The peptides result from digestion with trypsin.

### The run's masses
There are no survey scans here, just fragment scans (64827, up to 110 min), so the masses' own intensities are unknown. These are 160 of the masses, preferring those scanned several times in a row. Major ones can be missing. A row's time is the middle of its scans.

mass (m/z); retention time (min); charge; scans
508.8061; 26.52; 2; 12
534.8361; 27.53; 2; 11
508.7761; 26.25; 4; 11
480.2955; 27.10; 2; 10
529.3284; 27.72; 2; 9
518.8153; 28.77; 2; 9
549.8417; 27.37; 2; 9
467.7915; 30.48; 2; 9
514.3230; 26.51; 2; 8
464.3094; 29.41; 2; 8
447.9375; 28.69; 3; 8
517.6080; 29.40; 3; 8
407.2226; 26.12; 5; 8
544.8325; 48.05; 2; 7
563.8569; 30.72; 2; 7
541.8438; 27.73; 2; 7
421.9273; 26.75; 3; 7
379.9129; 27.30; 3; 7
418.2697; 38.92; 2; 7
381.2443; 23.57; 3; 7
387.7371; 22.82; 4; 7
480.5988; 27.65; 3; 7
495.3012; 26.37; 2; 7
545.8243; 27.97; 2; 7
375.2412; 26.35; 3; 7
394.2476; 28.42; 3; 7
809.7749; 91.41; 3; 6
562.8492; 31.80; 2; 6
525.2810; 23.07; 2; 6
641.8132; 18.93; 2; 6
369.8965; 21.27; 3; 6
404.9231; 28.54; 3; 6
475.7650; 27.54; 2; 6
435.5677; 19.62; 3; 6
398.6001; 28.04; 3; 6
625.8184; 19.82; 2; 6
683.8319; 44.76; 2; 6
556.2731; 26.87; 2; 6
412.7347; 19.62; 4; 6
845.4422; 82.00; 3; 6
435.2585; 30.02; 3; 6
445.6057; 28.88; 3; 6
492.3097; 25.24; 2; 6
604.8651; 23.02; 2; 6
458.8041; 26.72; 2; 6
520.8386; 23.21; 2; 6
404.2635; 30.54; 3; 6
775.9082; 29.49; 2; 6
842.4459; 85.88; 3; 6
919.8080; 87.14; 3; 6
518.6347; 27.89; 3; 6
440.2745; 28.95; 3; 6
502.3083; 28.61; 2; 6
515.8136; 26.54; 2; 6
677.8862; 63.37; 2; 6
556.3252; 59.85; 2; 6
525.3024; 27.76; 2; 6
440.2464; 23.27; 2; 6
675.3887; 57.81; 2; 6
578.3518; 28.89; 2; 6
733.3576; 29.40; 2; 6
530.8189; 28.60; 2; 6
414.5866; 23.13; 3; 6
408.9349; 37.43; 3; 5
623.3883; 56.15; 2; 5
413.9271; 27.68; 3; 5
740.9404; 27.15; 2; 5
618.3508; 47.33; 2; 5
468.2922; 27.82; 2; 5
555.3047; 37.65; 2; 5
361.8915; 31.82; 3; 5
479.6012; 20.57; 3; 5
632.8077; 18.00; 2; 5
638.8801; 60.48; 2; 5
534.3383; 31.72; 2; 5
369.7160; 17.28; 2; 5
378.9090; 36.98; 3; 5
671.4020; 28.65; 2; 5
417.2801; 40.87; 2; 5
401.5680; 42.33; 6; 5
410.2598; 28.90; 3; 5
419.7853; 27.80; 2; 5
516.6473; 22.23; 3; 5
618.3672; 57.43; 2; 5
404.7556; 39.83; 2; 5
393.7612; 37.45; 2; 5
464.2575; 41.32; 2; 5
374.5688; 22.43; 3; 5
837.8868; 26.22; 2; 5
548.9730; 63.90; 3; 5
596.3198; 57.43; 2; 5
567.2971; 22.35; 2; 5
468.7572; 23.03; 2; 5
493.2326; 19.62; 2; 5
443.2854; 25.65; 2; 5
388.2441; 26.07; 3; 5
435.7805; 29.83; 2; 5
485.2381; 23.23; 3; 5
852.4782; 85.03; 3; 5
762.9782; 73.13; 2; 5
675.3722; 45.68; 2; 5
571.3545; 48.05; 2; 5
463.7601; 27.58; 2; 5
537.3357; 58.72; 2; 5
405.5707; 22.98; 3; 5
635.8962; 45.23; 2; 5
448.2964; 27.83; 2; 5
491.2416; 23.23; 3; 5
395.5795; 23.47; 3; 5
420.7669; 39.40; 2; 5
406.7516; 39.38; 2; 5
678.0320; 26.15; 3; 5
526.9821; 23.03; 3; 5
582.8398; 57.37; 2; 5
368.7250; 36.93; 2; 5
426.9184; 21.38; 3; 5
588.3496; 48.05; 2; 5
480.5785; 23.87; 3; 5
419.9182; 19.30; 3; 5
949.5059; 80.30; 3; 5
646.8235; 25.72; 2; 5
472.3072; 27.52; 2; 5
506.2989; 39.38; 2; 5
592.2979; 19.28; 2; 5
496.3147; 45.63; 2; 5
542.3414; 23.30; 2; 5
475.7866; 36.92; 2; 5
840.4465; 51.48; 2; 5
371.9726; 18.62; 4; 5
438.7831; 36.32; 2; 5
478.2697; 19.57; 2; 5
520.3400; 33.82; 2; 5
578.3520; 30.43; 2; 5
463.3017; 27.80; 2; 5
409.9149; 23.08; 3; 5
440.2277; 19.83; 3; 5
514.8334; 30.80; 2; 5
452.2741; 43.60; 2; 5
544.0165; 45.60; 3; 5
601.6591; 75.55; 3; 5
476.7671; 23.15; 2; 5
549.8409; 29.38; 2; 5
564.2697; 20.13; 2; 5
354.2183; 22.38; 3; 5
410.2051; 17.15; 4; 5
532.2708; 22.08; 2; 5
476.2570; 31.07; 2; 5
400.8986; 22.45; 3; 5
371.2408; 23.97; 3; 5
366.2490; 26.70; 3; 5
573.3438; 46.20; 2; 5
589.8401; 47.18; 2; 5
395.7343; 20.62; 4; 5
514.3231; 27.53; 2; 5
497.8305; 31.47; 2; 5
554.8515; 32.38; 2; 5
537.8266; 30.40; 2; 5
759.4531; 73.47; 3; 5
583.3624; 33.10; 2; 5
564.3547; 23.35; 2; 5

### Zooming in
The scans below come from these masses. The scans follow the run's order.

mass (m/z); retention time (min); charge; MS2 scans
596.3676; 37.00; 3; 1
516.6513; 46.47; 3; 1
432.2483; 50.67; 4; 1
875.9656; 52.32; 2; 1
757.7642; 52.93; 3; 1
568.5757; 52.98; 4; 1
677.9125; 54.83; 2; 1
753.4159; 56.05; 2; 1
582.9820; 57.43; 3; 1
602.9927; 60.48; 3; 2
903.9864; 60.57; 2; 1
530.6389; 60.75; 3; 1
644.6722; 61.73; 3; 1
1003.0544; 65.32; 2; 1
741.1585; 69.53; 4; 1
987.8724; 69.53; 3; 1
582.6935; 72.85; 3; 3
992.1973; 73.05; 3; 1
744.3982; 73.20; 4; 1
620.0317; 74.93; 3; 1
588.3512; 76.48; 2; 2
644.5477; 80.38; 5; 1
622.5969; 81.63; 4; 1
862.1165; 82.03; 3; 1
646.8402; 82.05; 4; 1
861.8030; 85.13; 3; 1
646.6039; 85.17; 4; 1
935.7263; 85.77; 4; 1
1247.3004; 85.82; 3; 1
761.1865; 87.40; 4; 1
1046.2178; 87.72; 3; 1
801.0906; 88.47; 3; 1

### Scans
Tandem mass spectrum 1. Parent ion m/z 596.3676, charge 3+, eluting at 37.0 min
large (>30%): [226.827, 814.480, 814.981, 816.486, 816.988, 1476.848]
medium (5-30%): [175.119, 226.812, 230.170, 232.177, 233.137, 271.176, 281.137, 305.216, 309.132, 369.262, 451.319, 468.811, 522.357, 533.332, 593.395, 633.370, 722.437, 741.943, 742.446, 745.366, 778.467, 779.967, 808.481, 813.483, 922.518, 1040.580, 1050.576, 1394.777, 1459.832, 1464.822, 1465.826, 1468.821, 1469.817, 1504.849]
Match: [TMTpro]-K[TMTpro]QAEEAAK[TMTpro] (0.99)
Assigned peaks:
y1	451.319
y2	522.357
y3	593.395
y4	722.437
y6	922.518
y7	1050.576
b1(2+)	369.262
b3(2+)	468.811
b4(2+)	533.332
b6(2+)	633.370
intact tag	305.216

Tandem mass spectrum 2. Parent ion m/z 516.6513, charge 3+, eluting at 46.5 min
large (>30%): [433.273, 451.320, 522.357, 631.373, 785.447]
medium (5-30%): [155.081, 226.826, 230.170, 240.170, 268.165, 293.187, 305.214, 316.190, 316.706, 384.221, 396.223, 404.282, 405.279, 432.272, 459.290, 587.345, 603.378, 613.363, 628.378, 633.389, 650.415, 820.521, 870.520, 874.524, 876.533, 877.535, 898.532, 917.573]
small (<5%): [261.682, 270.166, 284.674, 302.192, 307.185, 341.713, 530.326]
Match: [TMTpro]-QPTPGIQAK[TMTpro] (0.99)
Assigned peaks:
y1	451.320
y2	522.357
y2(2+)	261.682
y3	650.415
y5	820.521
y6	917.573
y6(2+)	459.290
b1	433.273
b2	530.326
b3	631.373
b5	785.447
b6	898.532
y3-NH3	633.389
b3-H2O	613.363
a1	405.279
a3	603.378
int. PG	155.081
int. PGI	268.165
int. PGIQ	396.223
intact tag	305.214

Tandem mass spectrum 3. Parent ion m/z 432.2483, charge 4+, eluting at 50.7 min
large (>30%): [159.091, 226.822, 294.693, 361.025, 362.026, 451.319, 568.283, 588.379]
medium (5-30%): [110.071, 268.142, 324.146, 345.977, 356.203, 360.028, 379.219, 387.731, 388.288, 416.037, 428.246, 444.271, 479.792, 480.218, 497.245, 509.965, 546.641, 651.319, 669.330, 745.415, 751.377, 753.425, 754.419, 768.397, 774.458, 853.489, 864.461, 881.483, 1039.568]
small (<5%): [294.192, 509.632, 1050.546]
Match: AQRPDTVALWHK[TMTpro] (0.99)
Assigned peaks:
y1	451.319
y2	588.379
y2(2+)	294.693
y3	774.458
y3(2+)	387.731
y4(2+)	444.271
y5(2+)	479.792
y10(3+)	509.632
b3	356.203
b5	568.283
b6	669.330
b7	768.397
y3-NH3(2+)	379.219
b6-H2O	651.319
b7-NH3	751.377
int. WH	324.146
int. QRPD	497.245
immonium H	110.071
immonium W	159.091
y10(3+) M+1	509.965

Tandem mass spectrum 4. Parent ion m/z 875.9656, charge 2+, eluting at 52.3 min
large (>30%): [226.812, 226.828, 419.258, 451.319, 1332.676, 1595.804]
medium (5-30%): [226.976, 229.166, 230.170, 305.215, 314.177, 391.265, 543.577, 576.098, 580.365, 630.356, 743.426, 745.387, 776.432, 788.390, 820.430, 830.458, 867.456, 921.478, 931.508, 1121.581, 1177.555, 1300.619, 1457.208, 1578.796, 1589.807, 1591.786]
Match: [TMTpro]-NPNW[Trp->Kynurenin]TSYEK[TMTpro] (0.90)
Assigned peaks:
y1	451.319
y2	580.365
y3	743.426
y4	830.458
y5	931.508
y6	1121.581
y8	1332.676
b1	419.258
b3	630.356
b4	820.430
b5	921.478
b8	1300.619
a1	391.265
p-NH3(2+)	867.456
intact tag	305.215

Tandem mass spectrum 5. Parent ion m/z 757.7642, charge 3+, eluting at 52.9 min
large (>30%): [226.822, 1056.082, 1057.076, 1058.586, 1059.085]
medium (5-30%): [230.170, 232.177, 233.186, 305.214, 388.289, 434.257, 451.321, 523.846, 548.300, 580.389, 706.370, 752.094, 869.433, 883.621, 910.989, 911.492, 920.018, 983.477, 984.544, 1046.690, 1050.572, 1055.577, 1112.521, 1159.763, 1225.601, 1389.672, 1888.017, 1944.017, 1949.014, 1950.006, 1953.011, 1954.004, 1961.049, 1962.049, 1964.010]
Match: [TMTpro]-ENGTYNEIYK[TMTpro]K[TMTpro] (0.99)
Assigned peaks:
y1	451.321
y2	883.621
y3	1046.690
y3(2+)	523.846
y4	1159.763
y4(2+)	580.389
b1	434.257
b2	548.300
b4	706.370
b5	869.433
b6	983.477
b7	1112.521
b8	1225.601
b10(2+)	910.989
p-NH3(3+)	752.094
intact tag	305.214
b10(2+) M+1	911.492

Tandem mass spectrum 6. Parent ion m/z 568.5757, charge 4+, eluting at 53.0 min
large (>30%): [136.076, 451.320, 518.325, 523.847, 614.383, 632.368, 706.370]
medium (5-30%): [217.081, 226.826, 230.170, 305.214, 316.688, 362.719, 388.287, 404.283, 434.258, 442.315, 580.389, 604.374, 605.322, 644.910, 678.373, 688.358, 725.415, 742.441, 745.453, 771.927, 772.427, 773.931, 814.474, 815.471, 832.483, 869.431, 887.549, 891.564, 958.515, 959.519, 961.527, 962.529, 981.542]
Same neutral mass as scan 5, in a different charge state and at about the same time. Recurring here: scan 5's b1, b4, b5, y1, y3(2+) and y4(2+).
Match: [TMTpro]-ENGTYNEIYK[TMTpro]K[TMTpro] (0.99)
Assigned peaks:
y1	451.320
y2(2+)	442.315
y3(2+)	523.847
y4(2+)	580.389
y5(2+)	644.910
b1	434.258
b3	605.322
b4	706.370
b5	869.431
b4-H2O	688.358
a4	678.373
immonium Y	136.076
intact tag	305.214
Looks chimeric with: [TMTpro]-VNNLSEQYK[TMTpro] (3+), giving b2 518.325, y2 614.383, b3 632.368, y3 742.441, b4 745.453, b5 832.483, y5 958.515, b6 961.527

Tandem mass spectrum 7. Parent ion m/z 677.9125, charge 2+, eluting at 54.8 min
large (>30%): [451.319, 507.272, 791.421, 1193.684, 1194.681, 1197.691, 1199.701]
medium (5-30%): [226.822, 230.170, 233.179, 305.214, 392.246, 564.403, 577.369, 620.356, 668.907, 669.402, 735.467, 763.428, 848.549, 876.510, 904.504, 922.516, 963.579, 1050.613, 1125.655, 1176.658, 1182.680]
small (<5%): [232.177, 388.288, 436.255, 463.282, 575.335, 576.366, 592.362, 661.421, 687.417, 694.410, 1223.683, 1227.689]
Match: [TMTpro]-SDLGNLK[TMTpro] (0.99)
Assigned peaks:
y1	451.319
y2	564.403
y4	735.467
y5	848.549
y6	963.579
b1	392.246
b2	507.272
b3	620.356
b5	791.421
b6	904.504
y3-NH3	661.421
a3	592.362
a5	763.428
a6	876.510
p-H2O(2+)	668.907
p-NH3(2+)	669.402
intact tag	305.214

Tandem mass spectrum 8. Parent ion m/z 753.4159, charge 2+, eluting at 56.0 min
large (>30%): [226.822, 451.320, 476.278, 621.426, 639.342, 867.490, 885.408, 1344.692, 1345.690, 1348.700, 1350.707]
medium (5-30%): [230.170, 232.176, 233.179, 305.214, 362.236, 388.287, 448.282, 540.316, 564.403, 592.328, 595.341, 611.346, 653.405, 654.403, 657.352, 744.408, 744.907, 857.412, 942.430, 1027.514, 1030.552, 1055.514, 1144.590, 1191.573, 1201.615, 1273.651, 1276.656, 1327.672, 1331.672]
Match: [TMTpro]-GNYN[Deamidated]MGLK[TMTpro] (0.90)
Assigned peaks:
y1	451.320
y2	564.403
y3	621.426
y5	867.490
y6	1030.552
y7	1144.590
b1	362.236
b2	476.278
b3	639.342
b5	885.408
b6	942.430
b7	1055.514
a2	448.282
a3	611.346
a5	857.412
a7	1027.514
p-H2O(2+)	744.408
p-NH3(2+)	744.907
intact tag	305.214

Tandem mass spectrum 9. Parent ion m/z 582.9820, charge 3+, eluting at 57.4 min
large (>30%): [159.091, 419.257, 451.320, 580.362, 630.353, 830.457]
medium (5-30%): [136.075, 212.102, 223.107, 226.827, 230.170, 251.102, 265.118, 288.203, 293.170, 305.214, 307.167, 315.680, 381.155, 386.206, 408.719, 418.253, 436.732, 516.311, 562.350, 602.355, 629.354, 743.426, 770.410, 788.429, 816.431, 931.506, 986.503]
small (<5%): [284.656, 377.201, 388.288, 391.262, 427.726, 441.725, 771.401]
Against scan 4, the neutral mass is about 3.99 Da lighter. Recurring here: that scan's b1, b3, y1, y2, y3, y4 and y5. Moved by the same mass: that scan's b4 to 816.431.
Match: [TMTpro]-NPNWTSYEK[TMTpro] (0.99)
Assigned peaks:
y1	451.320
y2	580.362
y3	743.426
y4	830.457
y5	931.506
b1	419.257
b2	516.311
b3	630.353
b4	816.431
y2-H2O	562.350
b6-H2O	986.503
a1	391.262
a3	602.355
int. PN	212.102
int. SY-CO	223.107
int. SY	251.102
immonium Y	136.075
immonium W	159.091
intact tag	305.214

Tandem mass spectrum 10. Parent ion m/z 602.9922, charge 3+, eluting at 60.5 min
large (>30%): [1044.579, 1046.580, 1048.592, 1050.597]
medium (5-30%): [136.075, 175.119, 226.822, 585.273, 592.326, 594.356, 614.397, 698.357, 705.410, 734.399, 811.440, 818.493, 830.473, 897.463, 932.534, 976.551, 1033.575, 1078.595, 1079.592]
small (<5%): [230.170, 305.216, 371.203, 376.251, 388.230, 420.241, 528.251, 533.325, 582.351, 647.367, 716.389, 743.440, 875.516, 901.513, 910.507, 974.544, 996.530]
Match: [TMTpro]-DLGGSYVLIGHSER (0.99)
Assigned peaks:
y1	175.119
y4	528.251
y5	585.273
y6	698.357
y7	811.440
y8	910.507
b1	420.241
b2	533.325
b4	647.367
b5	734.399
b6	897.463
b7	996.530
b5-H2O	716.389
immonium Y	136.075
intact tag	305.216
Looks chimeric with: [TMTpro]-ASELLGGVR (2+), giving y4 388.230, b3 592.326, y6 614.397, b4 705.410, y7 743.440, b5 818.493, y8 830.473, b6 875.516, b7 932.534

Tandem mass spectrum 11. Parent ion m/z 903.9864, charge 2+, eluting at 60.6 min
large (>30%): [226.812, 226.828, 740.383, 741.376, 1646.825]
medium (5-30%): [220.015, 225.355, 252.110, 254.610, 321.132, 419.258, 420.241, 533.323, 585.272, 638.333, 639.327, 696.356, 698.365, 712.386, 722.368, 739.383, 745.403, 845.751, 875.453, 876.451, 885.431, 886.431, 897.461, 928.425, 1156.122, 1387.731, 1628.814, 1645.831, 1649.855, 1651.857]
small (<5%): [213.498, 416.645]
Same neutral mass as scan 10, in a different charge state and at about the same time. Shared peaks include that scan's b1, b2, b6 and y5.
Match: [TMTpro]-DLGGSYVLIGHSER (0.90)
Assigned peaks:
y5	585.272
y13	1387.731
b1	420.241
b2	533.323
b6	897.461

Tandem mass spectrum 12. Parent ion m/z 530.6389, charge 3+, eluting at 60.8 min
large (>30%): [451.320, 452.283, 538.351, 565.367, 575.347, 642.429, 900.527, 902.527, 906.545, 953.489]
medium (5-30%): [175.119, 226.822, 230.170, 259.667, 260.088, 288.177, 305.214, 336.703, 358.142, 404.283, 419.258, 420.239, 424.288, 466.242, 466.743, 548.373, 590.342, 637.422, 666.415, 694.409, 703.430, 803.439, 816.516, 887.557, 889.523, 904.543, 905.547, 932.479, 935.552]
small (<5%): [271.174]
Match: [TMTpro]-FIESGDVSK[TMTpro] (0.99)
Assigned peaks:
y1	451.320
y2	538.351
y3	637.422
b1	452.283
b2	565.367
b3	694.409
b6	953.489
a1	424.288
a3	666.415
int. SGD	260.088
intact tag	305.214

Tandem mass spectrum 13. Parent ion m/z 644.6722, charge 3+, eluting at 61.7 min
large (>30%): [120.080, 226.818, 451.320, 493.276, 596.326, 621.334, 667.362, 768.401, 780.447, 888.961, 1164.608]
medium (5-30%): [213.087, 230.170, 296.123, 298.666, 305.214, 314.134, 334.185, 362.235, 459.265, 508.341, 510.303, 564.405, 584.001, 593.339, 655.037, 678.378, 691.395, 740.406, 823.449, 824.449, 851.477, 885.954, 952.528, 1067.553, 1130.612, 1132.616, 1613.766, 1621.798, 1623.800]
Match: [TMTpro]-GMQFPDTAIAHANVR (0.99)
Assigned peaks:
y4	459.265
y5	596.326
y5(2+)	298.666
y6	667.362
y6(2+)	334.185
y7	780.447
y8	851.477
y9	952.528
y10	1067.553
y11	1164.608
b1	362.235
b2	493.276
b3	621.334
b4	768.401
a3	593.339
a4	740.406
int. PD	213.087
int. PDT-H2O	296.123
int. PDT	314.134
immonium F	120.080
intact tag	305.214

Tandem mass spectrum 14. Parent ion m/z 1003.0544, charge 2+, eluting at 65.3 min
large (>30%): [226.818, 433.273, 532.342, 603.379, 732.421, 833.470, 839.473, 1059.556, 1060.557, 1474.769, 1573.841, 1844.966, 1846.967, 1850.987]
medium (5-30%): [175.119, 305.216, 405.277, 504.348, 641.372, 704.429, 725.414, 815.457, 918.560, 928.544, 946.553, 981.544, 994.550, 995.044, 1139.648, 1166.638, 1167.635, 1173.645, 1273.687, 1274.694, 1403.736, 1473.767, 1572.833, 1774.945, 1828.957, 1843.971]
Match: [TMTpro]-QVAETIGYPTPNLAAR (0.99)
Assigned peaks:
y1	175.119
y6	641.372
y8	839.473
y10	1059.556
y12	1273.687
y14	1473.767
y15	1572.833
b1	433.273
b2	532.342
b3	603.379
b4	732.421
b5	833.470
b6	946.553
b8	1166.638
b5-H2O	815.457
b6-H2O	928.544
a1	405.277
a2	504.348
a4	704.429
a6	918.560
p-NH3(2+)	994.550
intact tag	305.216
p-NH3(2+) M+1	995.044
y10 M+1	1060.557
b8 M+1	1167.635

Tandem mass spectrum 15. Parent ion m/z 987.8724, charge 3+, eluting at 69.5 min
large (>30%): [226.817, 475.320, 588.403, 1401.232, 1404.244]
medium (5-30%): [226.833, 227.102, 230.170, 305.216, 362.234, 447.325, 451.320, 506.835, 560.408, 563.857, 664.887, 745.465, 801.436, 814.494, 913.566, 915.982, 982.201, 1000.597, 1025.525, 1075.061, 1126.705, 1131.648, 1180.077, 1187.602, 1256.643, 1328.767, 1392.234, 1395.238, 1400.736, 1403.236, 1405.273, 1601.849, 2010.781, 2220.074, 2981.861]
Match: [TMTpro]-GLLPEVSMTQGSESDNEK[TMTpro]K[TMTpro] (0.99)
Assigned peaks:
y1	451.320
y3(2+)	506.835
y4	1126.705
y4(2+)	563.857
y6	1328.767
y6(2+)	664.887
y9	1601.849
y9(2+)	801.436
y11(2+)	915.982
y16(2+)	1187.602
b1	362.234
b2	475.320
b3	588.403
b5	814.494
b6	913.566
b7	1000.597
b8	1131.648
b11-NH3	1400.736
a2	447.325
a3	560.408
p-NH3(3+)	982.201
int. PE	227.102
intact tag	305.216

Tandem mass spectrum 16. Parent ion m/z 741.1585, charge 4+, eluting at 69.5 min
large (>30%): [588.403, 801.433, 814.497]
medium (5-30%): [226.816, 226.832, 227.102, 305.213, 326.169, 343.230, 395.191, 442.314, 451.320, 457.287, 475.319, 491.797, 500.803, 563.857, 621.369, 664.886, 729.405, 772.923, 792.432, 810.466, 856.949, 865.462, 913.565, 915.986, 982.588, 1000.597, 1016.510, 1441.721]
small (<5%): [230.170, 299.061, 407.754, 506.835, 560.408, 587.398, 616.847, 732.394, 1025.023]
The same neutral mass as scan 15, at another charge and at about the same time. Shared peaks include scan 15's b6, b7, y1, y3(2+), y4(2+), y6(2+), y9(2+) and y11(2+).
Match: [TMTpro]-GLLPEVSMTQGSESDNEK[TMTpro]K[TMTpro] (0.99)
Assigned peaks:
y1	451.320
y2(2+)	442.314
y3(2+)	506.835
y4(2+)	563.857
y5(2+)	621.369
y6(2+)	664.886
y7(2+)	729.405
y8(2+)	772.923
y9(2+)	801.433
y10(2+)	865.462
y11(2+)	915.986
y13(2+)	1025.023
b2	475.319
b3	588.403
b5	814.497
b6	913.565
b7	1000.597
y9-H2O(2+)	792.432
y10-NH3(2+)	856.949
y13-NH3(2+)	1016.510
b7-H2O	982.588
a3	560.408
int. PE	227.102
int. PEV	326.169
intact tag	305.213

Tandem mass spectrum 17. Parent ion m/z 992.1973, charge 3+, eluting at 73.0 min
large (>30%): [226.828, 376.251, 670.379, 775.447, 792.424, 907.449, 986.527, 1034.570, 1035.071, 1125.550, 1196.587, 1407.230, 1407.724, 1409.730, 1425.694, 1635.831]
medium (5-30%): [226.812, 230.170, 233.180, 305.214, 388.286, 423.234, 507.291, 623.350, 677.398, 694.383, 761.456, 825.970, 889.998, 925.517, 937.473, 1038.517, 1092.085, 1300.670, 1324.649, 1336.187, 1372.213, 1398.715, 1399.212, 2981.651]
Match: [TMTpro]-AMGLDDK[TMTpro]PITQASTNEASIFTR (0.99)
Assigned peaks:
y3	423.234
y5	623.350
y6	694.383
y8	937.473
y9	1038.517
y10	1125.550
y11	1196.587
y12	1324.649
y13	1425.694
y15	1635.831
y16(2+)	1034.570
y17(2+)	1092.085
b1	376.251
b2	507.291
b4	677.398
b5	792.424
b6	907.449
b7(2+)	670.379
b9(2+)	775.447
b10(2+)	825.970
b11(2+)	889.998
b12(2+)	925.517
p-NH3(3+)	986.527
intact tag	305.214
y16(2+) M+1	1035.071

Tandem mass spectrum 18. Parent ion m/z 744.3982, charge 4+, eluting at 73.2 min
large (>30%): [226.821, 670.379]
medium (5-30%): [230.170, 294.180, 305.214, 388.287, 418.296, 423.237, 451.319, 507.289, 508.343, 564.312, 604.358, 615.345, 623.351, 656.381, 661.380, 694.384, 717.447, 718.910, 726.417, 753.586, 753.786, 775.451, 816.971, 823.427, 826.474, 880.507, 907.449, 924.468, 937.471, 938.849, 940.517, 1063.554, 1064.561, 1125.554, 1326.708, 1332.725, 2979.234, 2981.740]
The same neutral mass as scan 17, at another charge and at about the same time. Shared peaks include that scan's b6, b7(2+), b9(2+), y3, y5, y6, y8 and y10.
Match: [TMTpro]-AMGLDDK[TMTpro]PITQASTNEASIFTR (0.99)
Assigned peaks:
y3	423.237
y5	623.351
y6	694.384
y7	823.427
y8	937.471
y10	1125.554
b2	507.289
b3	564.312
b6	907.449
b7(2+)	670.379
b8(2+)	718.910
b9(2+)	775.451
b7-H2O(2+)	661.380
b10-H2O(2+)	816.971
intact tag	305.214

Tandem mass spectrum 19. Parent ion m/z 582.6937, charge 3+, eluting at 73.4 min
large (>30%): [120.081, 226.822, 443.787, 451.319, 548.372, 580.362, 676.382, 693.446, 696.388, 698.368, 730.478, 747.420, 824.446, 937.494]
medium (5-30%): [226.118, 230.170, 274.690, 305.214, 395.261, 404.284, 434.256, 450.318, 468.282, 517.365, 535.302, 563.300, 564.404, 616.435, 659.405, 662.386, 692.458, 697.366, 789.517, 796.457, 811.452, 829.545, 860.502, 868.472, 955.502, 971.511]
Match: [TMTpro]-EELAIPPQIK[TMTpro] (0.99)
Assigned peaks:
y1	451.319
y2	564.404
y3	692.458
y4	789.517
y4(2+)	395.261
y5(2+)	443.787
b1	434.256
b2	563.300
b3	676.382
b4	747.420
b5	860.502
a2	535.302
intact tag	305.214
Looks chimeric with: [TMTpro]-ETYIGSVLEK[TMTpro] (3+), giving y2 580.362, y3 693.446, b3 698.368, b4 811.452, b5 868.472, b6 955.502

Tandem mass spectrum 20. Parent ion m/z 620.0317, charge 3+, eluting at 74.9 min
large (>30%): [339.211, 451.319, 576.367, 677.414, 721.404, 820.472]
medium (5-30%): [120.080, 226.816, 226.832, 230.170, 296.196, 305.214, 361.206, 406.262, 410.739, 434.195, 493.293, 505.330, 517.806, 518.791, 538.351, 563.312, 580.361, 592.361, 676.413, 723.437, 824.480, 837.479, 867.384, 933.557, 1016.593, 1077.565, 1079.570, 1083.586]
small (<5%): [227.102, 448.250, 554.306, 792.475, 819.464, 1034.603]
Match: [TMTpro]-TSVEVITFPEK[TMTpro] (0.99)
Assigned peaks:
y1	451.319
y2	580.361
y3	677.414
y3(2+)	339.211
y4	824.480
b1	406.262
b2	493.293
b3	592.361
b4	721.404
b5	820.472
b6	933.557
b7	1034.603
b7-H2O	1016.593
a5	792.475
int. PE	227.102
immonium F	120.080
intact tag	305.214

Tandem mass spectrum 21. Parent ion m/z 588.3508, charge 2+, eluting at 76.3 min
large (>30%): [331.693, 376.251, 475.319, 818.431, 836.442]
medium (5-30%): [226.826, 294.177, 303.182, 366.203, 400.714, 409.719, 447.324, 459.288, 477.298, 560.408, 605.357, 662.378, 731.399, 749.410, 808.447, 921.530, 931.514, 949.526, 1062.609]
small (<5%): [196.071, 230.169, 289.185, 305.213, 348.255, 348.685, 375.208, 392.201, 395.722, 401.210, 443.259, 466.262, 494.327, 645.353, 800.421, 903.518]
Match: not identified

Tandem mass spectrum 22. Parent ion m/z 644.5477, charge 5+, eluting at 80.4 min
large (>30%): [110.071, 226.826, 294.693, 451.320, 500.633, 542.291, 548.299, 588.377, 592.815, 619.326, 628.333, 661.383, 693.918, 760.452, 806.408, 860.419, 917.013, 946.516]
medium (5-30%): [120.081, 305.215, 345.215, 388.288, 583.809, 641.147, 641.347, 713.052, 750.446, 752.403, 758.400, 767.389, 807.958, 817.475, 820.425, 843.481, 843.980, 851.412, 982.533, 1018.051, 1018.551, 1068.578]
Match: [TMTpro]-AGDIVGEHTAMFADIGERLEITHK[TMTpro] (0.65) / [TMTpro]-AGDIVGEHTAMFADIGERIEITHK[TMTpro] (0.35)
Assigned peaks for the leading candidate:
y1	451.320
y2	588.377
y2(2+)	294.693
y3(2+)	345.215
y10(2+)	750.446
y10(3+)	500.633
y11(2+)	807.958
y12(2+)	843.481
y13(2+)	917.013
y14(2+)	982.533
y15(2+)	1018.051
y16(2+)	1068.578
y17(3+)	758.400
y19(3+)	820.425
b3	548.299
b4	661.383
b5	760.452
b6	817.475
b7	946.516
b8(2+)	542.291
b9(2+)	592.815
b10(2+)	628.333
b12(2+)	767.389
b14(2+)	860.419
b20(3+)	806.408
b9-H2O(2+)	583.809
b10-H2O(2+)	619.326
b14-H2O(2+)	851.412
p-NH3(5+)	641.147
immonium H	110.071
immonium F	120.081
intact tag	305.215
p-NH3(5+) M+1	641.347
y12(2+) M+1	843.980
y15(2+) M+1	1018.551

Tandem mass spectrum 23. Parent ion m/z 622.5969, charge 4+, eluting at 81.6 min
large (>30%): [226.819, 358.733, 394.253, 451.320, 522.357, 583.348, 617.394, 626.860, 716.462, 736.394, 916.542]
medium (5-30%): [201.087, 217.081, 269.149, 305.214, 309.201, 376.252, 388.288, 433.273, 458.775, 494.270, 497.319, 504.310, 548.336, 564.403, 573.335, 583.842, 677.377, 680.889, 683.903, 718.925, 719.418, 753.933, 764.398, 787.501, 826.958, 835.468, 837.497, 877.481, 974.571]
Match: [TMTpro]-AANK[TMTpro]GDSLASEVIEYVGR (0.90)
Assigned peaks:
y4	494.270
y6	736.394
y7	835.468
b1	376.252
b4(2+)	497.319
b6(2+)	583.348
b7(2+)	626.860
b9(2+)	718.925
b11(2+)	826.958
b10-NH3(2+)	753.933
intact tag	305.214

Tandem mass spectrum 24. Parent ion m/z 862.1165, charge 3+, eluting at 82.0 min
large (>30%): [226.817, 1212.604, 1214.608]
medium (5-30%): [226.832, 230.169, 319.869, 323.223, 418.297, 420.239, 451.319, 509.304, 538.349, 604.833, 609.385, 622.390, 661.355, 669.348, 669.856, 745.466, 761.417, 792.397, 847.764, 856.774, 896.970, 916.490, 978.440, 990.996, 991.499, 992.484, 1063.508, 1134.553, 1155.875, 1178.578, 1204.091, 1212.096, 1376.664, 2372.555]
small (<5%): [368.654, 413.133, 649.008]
Match: [TMTpro]-GFLSVREDEIAAEAMGINTTR (0.99)
Assigned peaks:
y6	661.355
y7	792.397
y9	992.484
y10	1063.508
y11	1134.553
y13	1376.664
b2	509.304
b3	622.390
b8(2+)	604.833
b9(2+)	669.348
b11(2+)	761.417
b14(2+)	896.970
b16(2+)	990.996
b9(2+) M+1	669.856

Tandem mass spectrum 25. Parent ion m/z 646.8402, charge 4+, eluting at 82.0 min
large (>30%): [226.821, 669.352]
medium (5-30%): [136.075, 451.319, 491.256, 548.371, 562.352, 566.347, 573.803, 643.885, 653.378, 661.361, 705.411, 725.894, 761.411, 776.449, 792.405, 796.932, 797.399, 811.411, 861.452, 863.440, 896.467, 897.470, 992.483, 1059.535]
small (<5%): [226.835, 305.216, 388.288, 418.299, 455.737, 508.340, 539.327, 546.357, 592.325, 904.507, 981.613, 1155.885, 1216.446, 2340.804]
Same neutral mass as scan 24, at another charge and at about the same time. Recurring here: scan 24's b9(2+), b11(2+), y6, y7 and y9.
Match: [TMTpro]-GFLSVREDEIAAEAMGINTTR (0.90)
Assigned peaks:
y4	491.256
y6	661.361
y7	792.405
y8	863.440
y9	992.483
b9(2+)	669.352
b10(2+)	725.894
b11(2+)	761.411
b12(2+)	796.932
b13(2+)	861.452
intact tag	305.216

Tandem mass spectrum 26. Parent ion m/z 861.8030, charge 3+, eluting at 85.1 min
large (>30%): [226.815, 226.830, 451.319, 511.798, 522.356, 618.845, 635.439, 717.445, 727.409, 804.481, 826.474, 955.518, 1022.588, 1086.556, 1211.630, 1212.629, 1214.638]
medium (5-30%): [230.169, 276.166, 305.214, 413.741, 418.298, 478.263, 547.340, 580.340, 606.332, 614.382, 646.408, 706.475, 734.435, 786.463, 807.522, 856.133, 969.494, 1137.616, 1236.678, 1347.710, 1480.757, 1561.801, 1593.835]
Match: [TMTpro]-LEVASWLEDVDGK[TMTpro]QETR (0.99)
Assigned peaks:
y2	276.166
y6	1022.588
y6(2+)	511.798
y7	1137.616
y8	1236.678
y8(2+)	618.845
y10	1480.757
y11	1593.835
y14(2+)	969.494
b1	418.298
b2	547.340
b3	646.408
b4	717.445
b5	804.481
b9	1347.710
b11	1561.801
b5-H2O	786.463
intact tag	305.214
Looks chimeric with: [TMTpro]-GFAFVEMSTDDEAATAIAK[TMTpro] (3+), giving y1 451.319, y2 522.356, b3 580.340, y3 635.439, y4 706.475, b4 727.409, y5 807.522, b5 826.474, b6 955.518, b7 1086.556

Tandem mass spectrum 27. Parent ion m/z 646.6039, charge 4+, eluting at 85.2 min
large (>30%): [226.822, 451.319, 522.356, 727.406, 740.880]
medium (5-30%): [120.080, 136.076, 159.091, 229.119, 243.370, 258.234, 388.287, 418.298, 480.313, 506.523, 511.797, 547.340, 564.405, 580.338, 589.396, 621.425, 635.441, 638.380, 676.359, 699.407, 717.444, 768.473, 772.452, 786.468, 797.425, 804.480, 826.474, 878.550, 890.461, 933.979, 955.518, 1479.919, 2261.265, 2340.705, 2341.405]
The same neutral mass as scan 26, in a different charge state and at about the same time. Recurring here: that scan's b1, b2, b4, b5 and y6(2+).
Match: [TMTpro]-LEVASWLEDVDGK[TMTpro]QETR (0.99)
Assigned peaks:
y6(2+)	511.797
y9(2+)	676.359
y10(2+)	740.880
y11(2+)	797.425
y12(2+)	890.461
y13(2+)	933.979
b1	418.298
b2	547.340
b4	717.444
b5	804.480
b5-H2O	786.468
immonium W	159.091
Looks chimeric with: [TMTpro]-GFAFVEMSTDDEAATAIAK[TMTpro] (4+), giving y1 451.319, y2 522.356, b3 580.338, y3 635.441, b4 727.406, b5 826.474, b6 955.518

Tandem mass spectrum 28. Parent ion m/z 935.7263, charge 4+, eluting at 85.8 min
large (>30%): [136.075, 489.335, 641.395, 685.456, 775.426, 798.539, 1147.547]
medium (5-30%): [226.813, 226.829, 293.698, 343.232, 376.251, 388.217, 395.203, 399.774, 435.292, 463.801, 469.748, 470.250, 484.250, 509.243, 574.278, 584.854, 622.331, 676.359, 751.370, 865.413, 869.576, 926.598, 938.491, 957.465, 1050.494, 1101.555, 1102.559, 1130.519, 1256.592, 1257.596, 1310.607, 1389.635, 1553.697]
Match: [TMTpro]-AIPVIAGQNLIEQGTYDVDQYPNANELNYGR (0.99)
Assigned peaks:
y3	395.203
y4	509.243
y5	622.331
y6	751.370
y7	865.413
y9	1050.494
y10	1147.547
y10(2+)	574.278
y11	1310.607
y13	1553.697
b1	376.251
b2	489.335
b4	685.456
b5	798.539
b6	869.576
b7	926.598
y10-NH3	1130.519
immonium Y	136.075
Looks chimeric with: [TMTpro]-QENVYYYITTLNENYHMPAMPEGAEEGIR (4+), giving b3 676.359, b4 775.426, b5 938.491, y9 957.465, b6 1101.555, y12 1256.592

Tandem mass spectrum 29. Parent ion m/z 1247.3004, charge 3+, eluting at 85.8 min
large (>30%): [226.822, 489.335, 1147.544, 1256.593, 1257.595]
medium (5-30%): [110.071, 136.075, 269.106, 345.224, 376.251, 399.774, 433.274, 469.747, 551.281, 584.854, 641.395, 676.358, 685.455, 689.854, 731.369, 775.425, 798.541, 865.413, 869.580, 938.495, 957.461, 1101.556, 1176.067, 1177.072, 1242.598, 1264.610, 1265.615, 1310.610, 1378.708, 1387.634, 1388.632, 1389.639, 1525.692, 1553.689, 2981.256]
The same neutral mass as scan 28, at another charge and at about the same time. Shared peaks include scan 28's b2, b4, b5, b6, y7, y10, y11 and y13.
Match: [TMTpro]-AIPVIAGQNLIEQGTYDVDQYPNANELNYGR (0.90)
Assigned peaks:
y7	865.413
y10	1147.544
y11	1310.610
y13	1553.689
b1	376.251
b2	489.335
b4	685.455
b5	798.541
b6	869.580
immonium Y	136.075
Looks chimeric with: [TMTpro]-QENVYYYITTLNENYHMPAMPEGAEEGIR (3+), giving y3 345.224, b3 676.358, y7 731.369, b4 775.425, b5 938.495, y9 957.461, b6 1101.556, y12 1256.593, b7 1264.610, y13 1387.634

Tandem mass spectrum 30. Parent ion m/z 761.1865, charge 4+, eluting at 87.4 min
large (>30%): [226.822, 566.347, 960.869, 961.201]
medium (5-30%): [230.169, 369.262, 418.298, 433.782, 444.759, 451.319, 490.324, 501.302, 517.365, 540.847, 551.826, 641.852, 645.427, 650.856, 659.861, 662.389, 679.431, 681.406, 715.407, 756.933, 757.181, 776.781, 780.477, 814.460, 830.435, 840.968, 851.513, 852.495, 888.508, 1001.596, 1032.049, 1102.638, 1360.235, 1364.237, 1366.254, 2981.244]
Match: [TMTpro]-K[TMTpro]EITNEIEDK[TMTpro]VDNILAER (0.99)
Assigned peaks:
y6	715.407
y7	830.435
y9(2+)	681.406
y15(2+)	1032.049
b1(2+)	369.262
b2(2+)	433.782
b3(2+)	490.324
b4(2+)	540.847
b6(2+)	662.389
b9(2+)	840.968
b13(3+)	814.460
p-NH3(4+)	756.933
p-NH3(4+) M+1	757.181

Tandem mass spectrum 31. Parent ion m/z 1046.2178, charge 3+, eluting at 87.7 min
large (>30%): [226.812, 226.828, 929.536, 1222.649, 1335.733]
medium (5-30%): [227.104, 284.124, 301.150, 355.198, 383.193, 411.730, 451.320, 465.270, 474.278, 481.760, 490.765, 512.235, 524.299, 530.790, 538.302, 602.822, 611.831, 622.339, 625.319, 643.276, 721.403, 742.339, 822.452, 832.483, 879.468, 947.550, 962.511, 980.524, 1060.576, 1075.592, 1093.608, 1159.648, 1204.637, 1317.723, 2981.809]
Match: not identified

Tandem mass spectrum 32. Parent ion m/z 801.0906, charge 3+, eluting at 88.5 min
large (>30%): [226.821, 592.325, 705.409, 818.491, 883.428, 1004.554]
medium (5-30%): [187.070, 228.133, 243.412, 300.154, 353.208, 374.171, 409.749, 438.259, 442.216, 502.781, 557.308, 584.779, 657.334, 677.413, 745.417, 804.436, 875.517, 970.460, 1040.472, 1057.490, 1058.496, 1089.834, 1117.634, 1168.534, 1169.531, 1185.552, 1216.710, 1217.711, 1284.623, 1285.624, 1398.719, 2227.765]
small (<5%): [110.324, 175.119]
Match: [TMTpro]-ASELLGEIVQSSPEFTYAR (0.99)
Assigned peaks:
y1	175.119
y5	657.334
y7	883.428
y7(2+)	442.216
y8	970.460
y9	1057.490
y10	1185.552
y11	1284.623
b3	592.325
b4	705.409
b5	818.491
b6	875.517
b7	1004.554
b8	1117.634
b9	1216.710
y9-NH3	1040.472
y10-NH3	1168.534
a4	677.413
int. GE	187.070
int. VQ	228.133
int. LGE	300.154
int. PEF	374.171
y9 M+1	1058.496
y10-NH3 M+1	1169.531
b9 M+1	1217.711
y11 M+1	1285.624

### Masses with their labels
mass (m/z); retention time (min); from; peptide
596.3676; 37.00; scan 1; [TMTpro]-K[TMTpro]QAEEAAK[TMTpro]
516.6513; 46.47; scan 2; [TMTpro]-QPTPGIQAK[TMTpro]
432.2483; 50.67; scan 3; AQRPDTVALWHK[TMTpro]
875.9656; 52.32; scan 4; [TMTpro]-NPNW[Trp->Kynurenin]TSYEK[TMTpro]
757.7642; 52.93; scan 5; [TMTpro]-ENGTYNEIYK[TMTpro]K[TMTpro]
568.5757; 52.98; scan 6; [TMTpro]-ENGTYNEIYK[TMTpro]K[TMTpro]
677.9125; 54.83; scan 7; [TMTpro]-SDLGNLK[TMTpro]
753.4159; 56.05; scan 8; [TMTpro]-GNYN[Deamidated]MGLK[TMTpro]
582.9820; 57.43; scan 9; [TMTpro]-NPNWTSYEK[TMTpro]
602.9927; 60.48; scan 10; [TMTpro]-DLGGSYVLIGHSER
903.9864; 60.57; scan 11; [TMTpro]-DLGGSYVLIGHSER
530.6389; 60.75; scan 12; [TMTpro]-FIESGDVSK[TMTpro]
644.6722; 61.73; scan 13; [TMTpro]-GMQFPDTAIAHANVR
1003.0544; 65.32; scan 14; [TMTpro]-QVAETIGYPTPNLAAR
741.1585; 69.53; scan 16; [TMTpro]-GLLPEVSMTQGSESDNEK[TMTpro]K[TMTpro]
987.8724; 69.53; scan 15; [TMTpro]-GLLPEVSMTQGSESDNEK[TMTpro]K[TMTpro]
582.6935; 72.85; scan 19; [TMTpro]-EELAIPPQIK[TMTpro]
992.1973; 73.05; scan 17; [TMTpro]-AMGLDDK[TMTpro]PITQASTNEASIFTR
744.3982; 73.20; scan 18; [TMTpro]-AMGLDDK[TMTpro]PITQASTNEASIFTR
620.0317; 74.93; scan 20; [TMTpro]-TSVEVITFPEK[TMTpro]
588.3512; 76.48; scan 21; unknown
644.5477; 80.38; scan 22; [TMTpro]-AGDIVGEHTAMFADIGERLEITHK[TMTpro] (I or L uncertain)
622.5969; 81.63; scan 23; [TMTpro]-AANK[TMTpro]GDSLASEVIEYVGR
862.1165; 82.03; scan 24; [TMTpro]-GFLSVREDEIAAEAMGINTTR
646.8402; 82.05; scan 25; [TMTpro]-GFLSVREDEIAAEAMGINTTR
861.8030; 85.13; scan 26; [TMTpro]-LEVASWLEDVDGK[TMTpro]QETR
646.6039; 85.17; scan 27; [TMTpro]-LEVASWLEDVDGK[TMTpro]QETR
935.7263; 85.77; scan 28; [TMTpro]-AIPVIAGQNLIEQGTYDVDQYPNANELNYGR
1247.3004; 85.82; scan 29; [TMTpro]-AIPVIAGQNLIEQGTYDVDQYPNANELNYGR
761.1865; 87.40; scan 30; [TMTpro]-K[TMTpro]EITNEIEDK[TMTpro]VDNILAER
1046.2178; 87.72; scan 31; unknown
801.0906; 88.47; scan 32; [TMTpro]-ASELLGEIVQSSPEFTYAR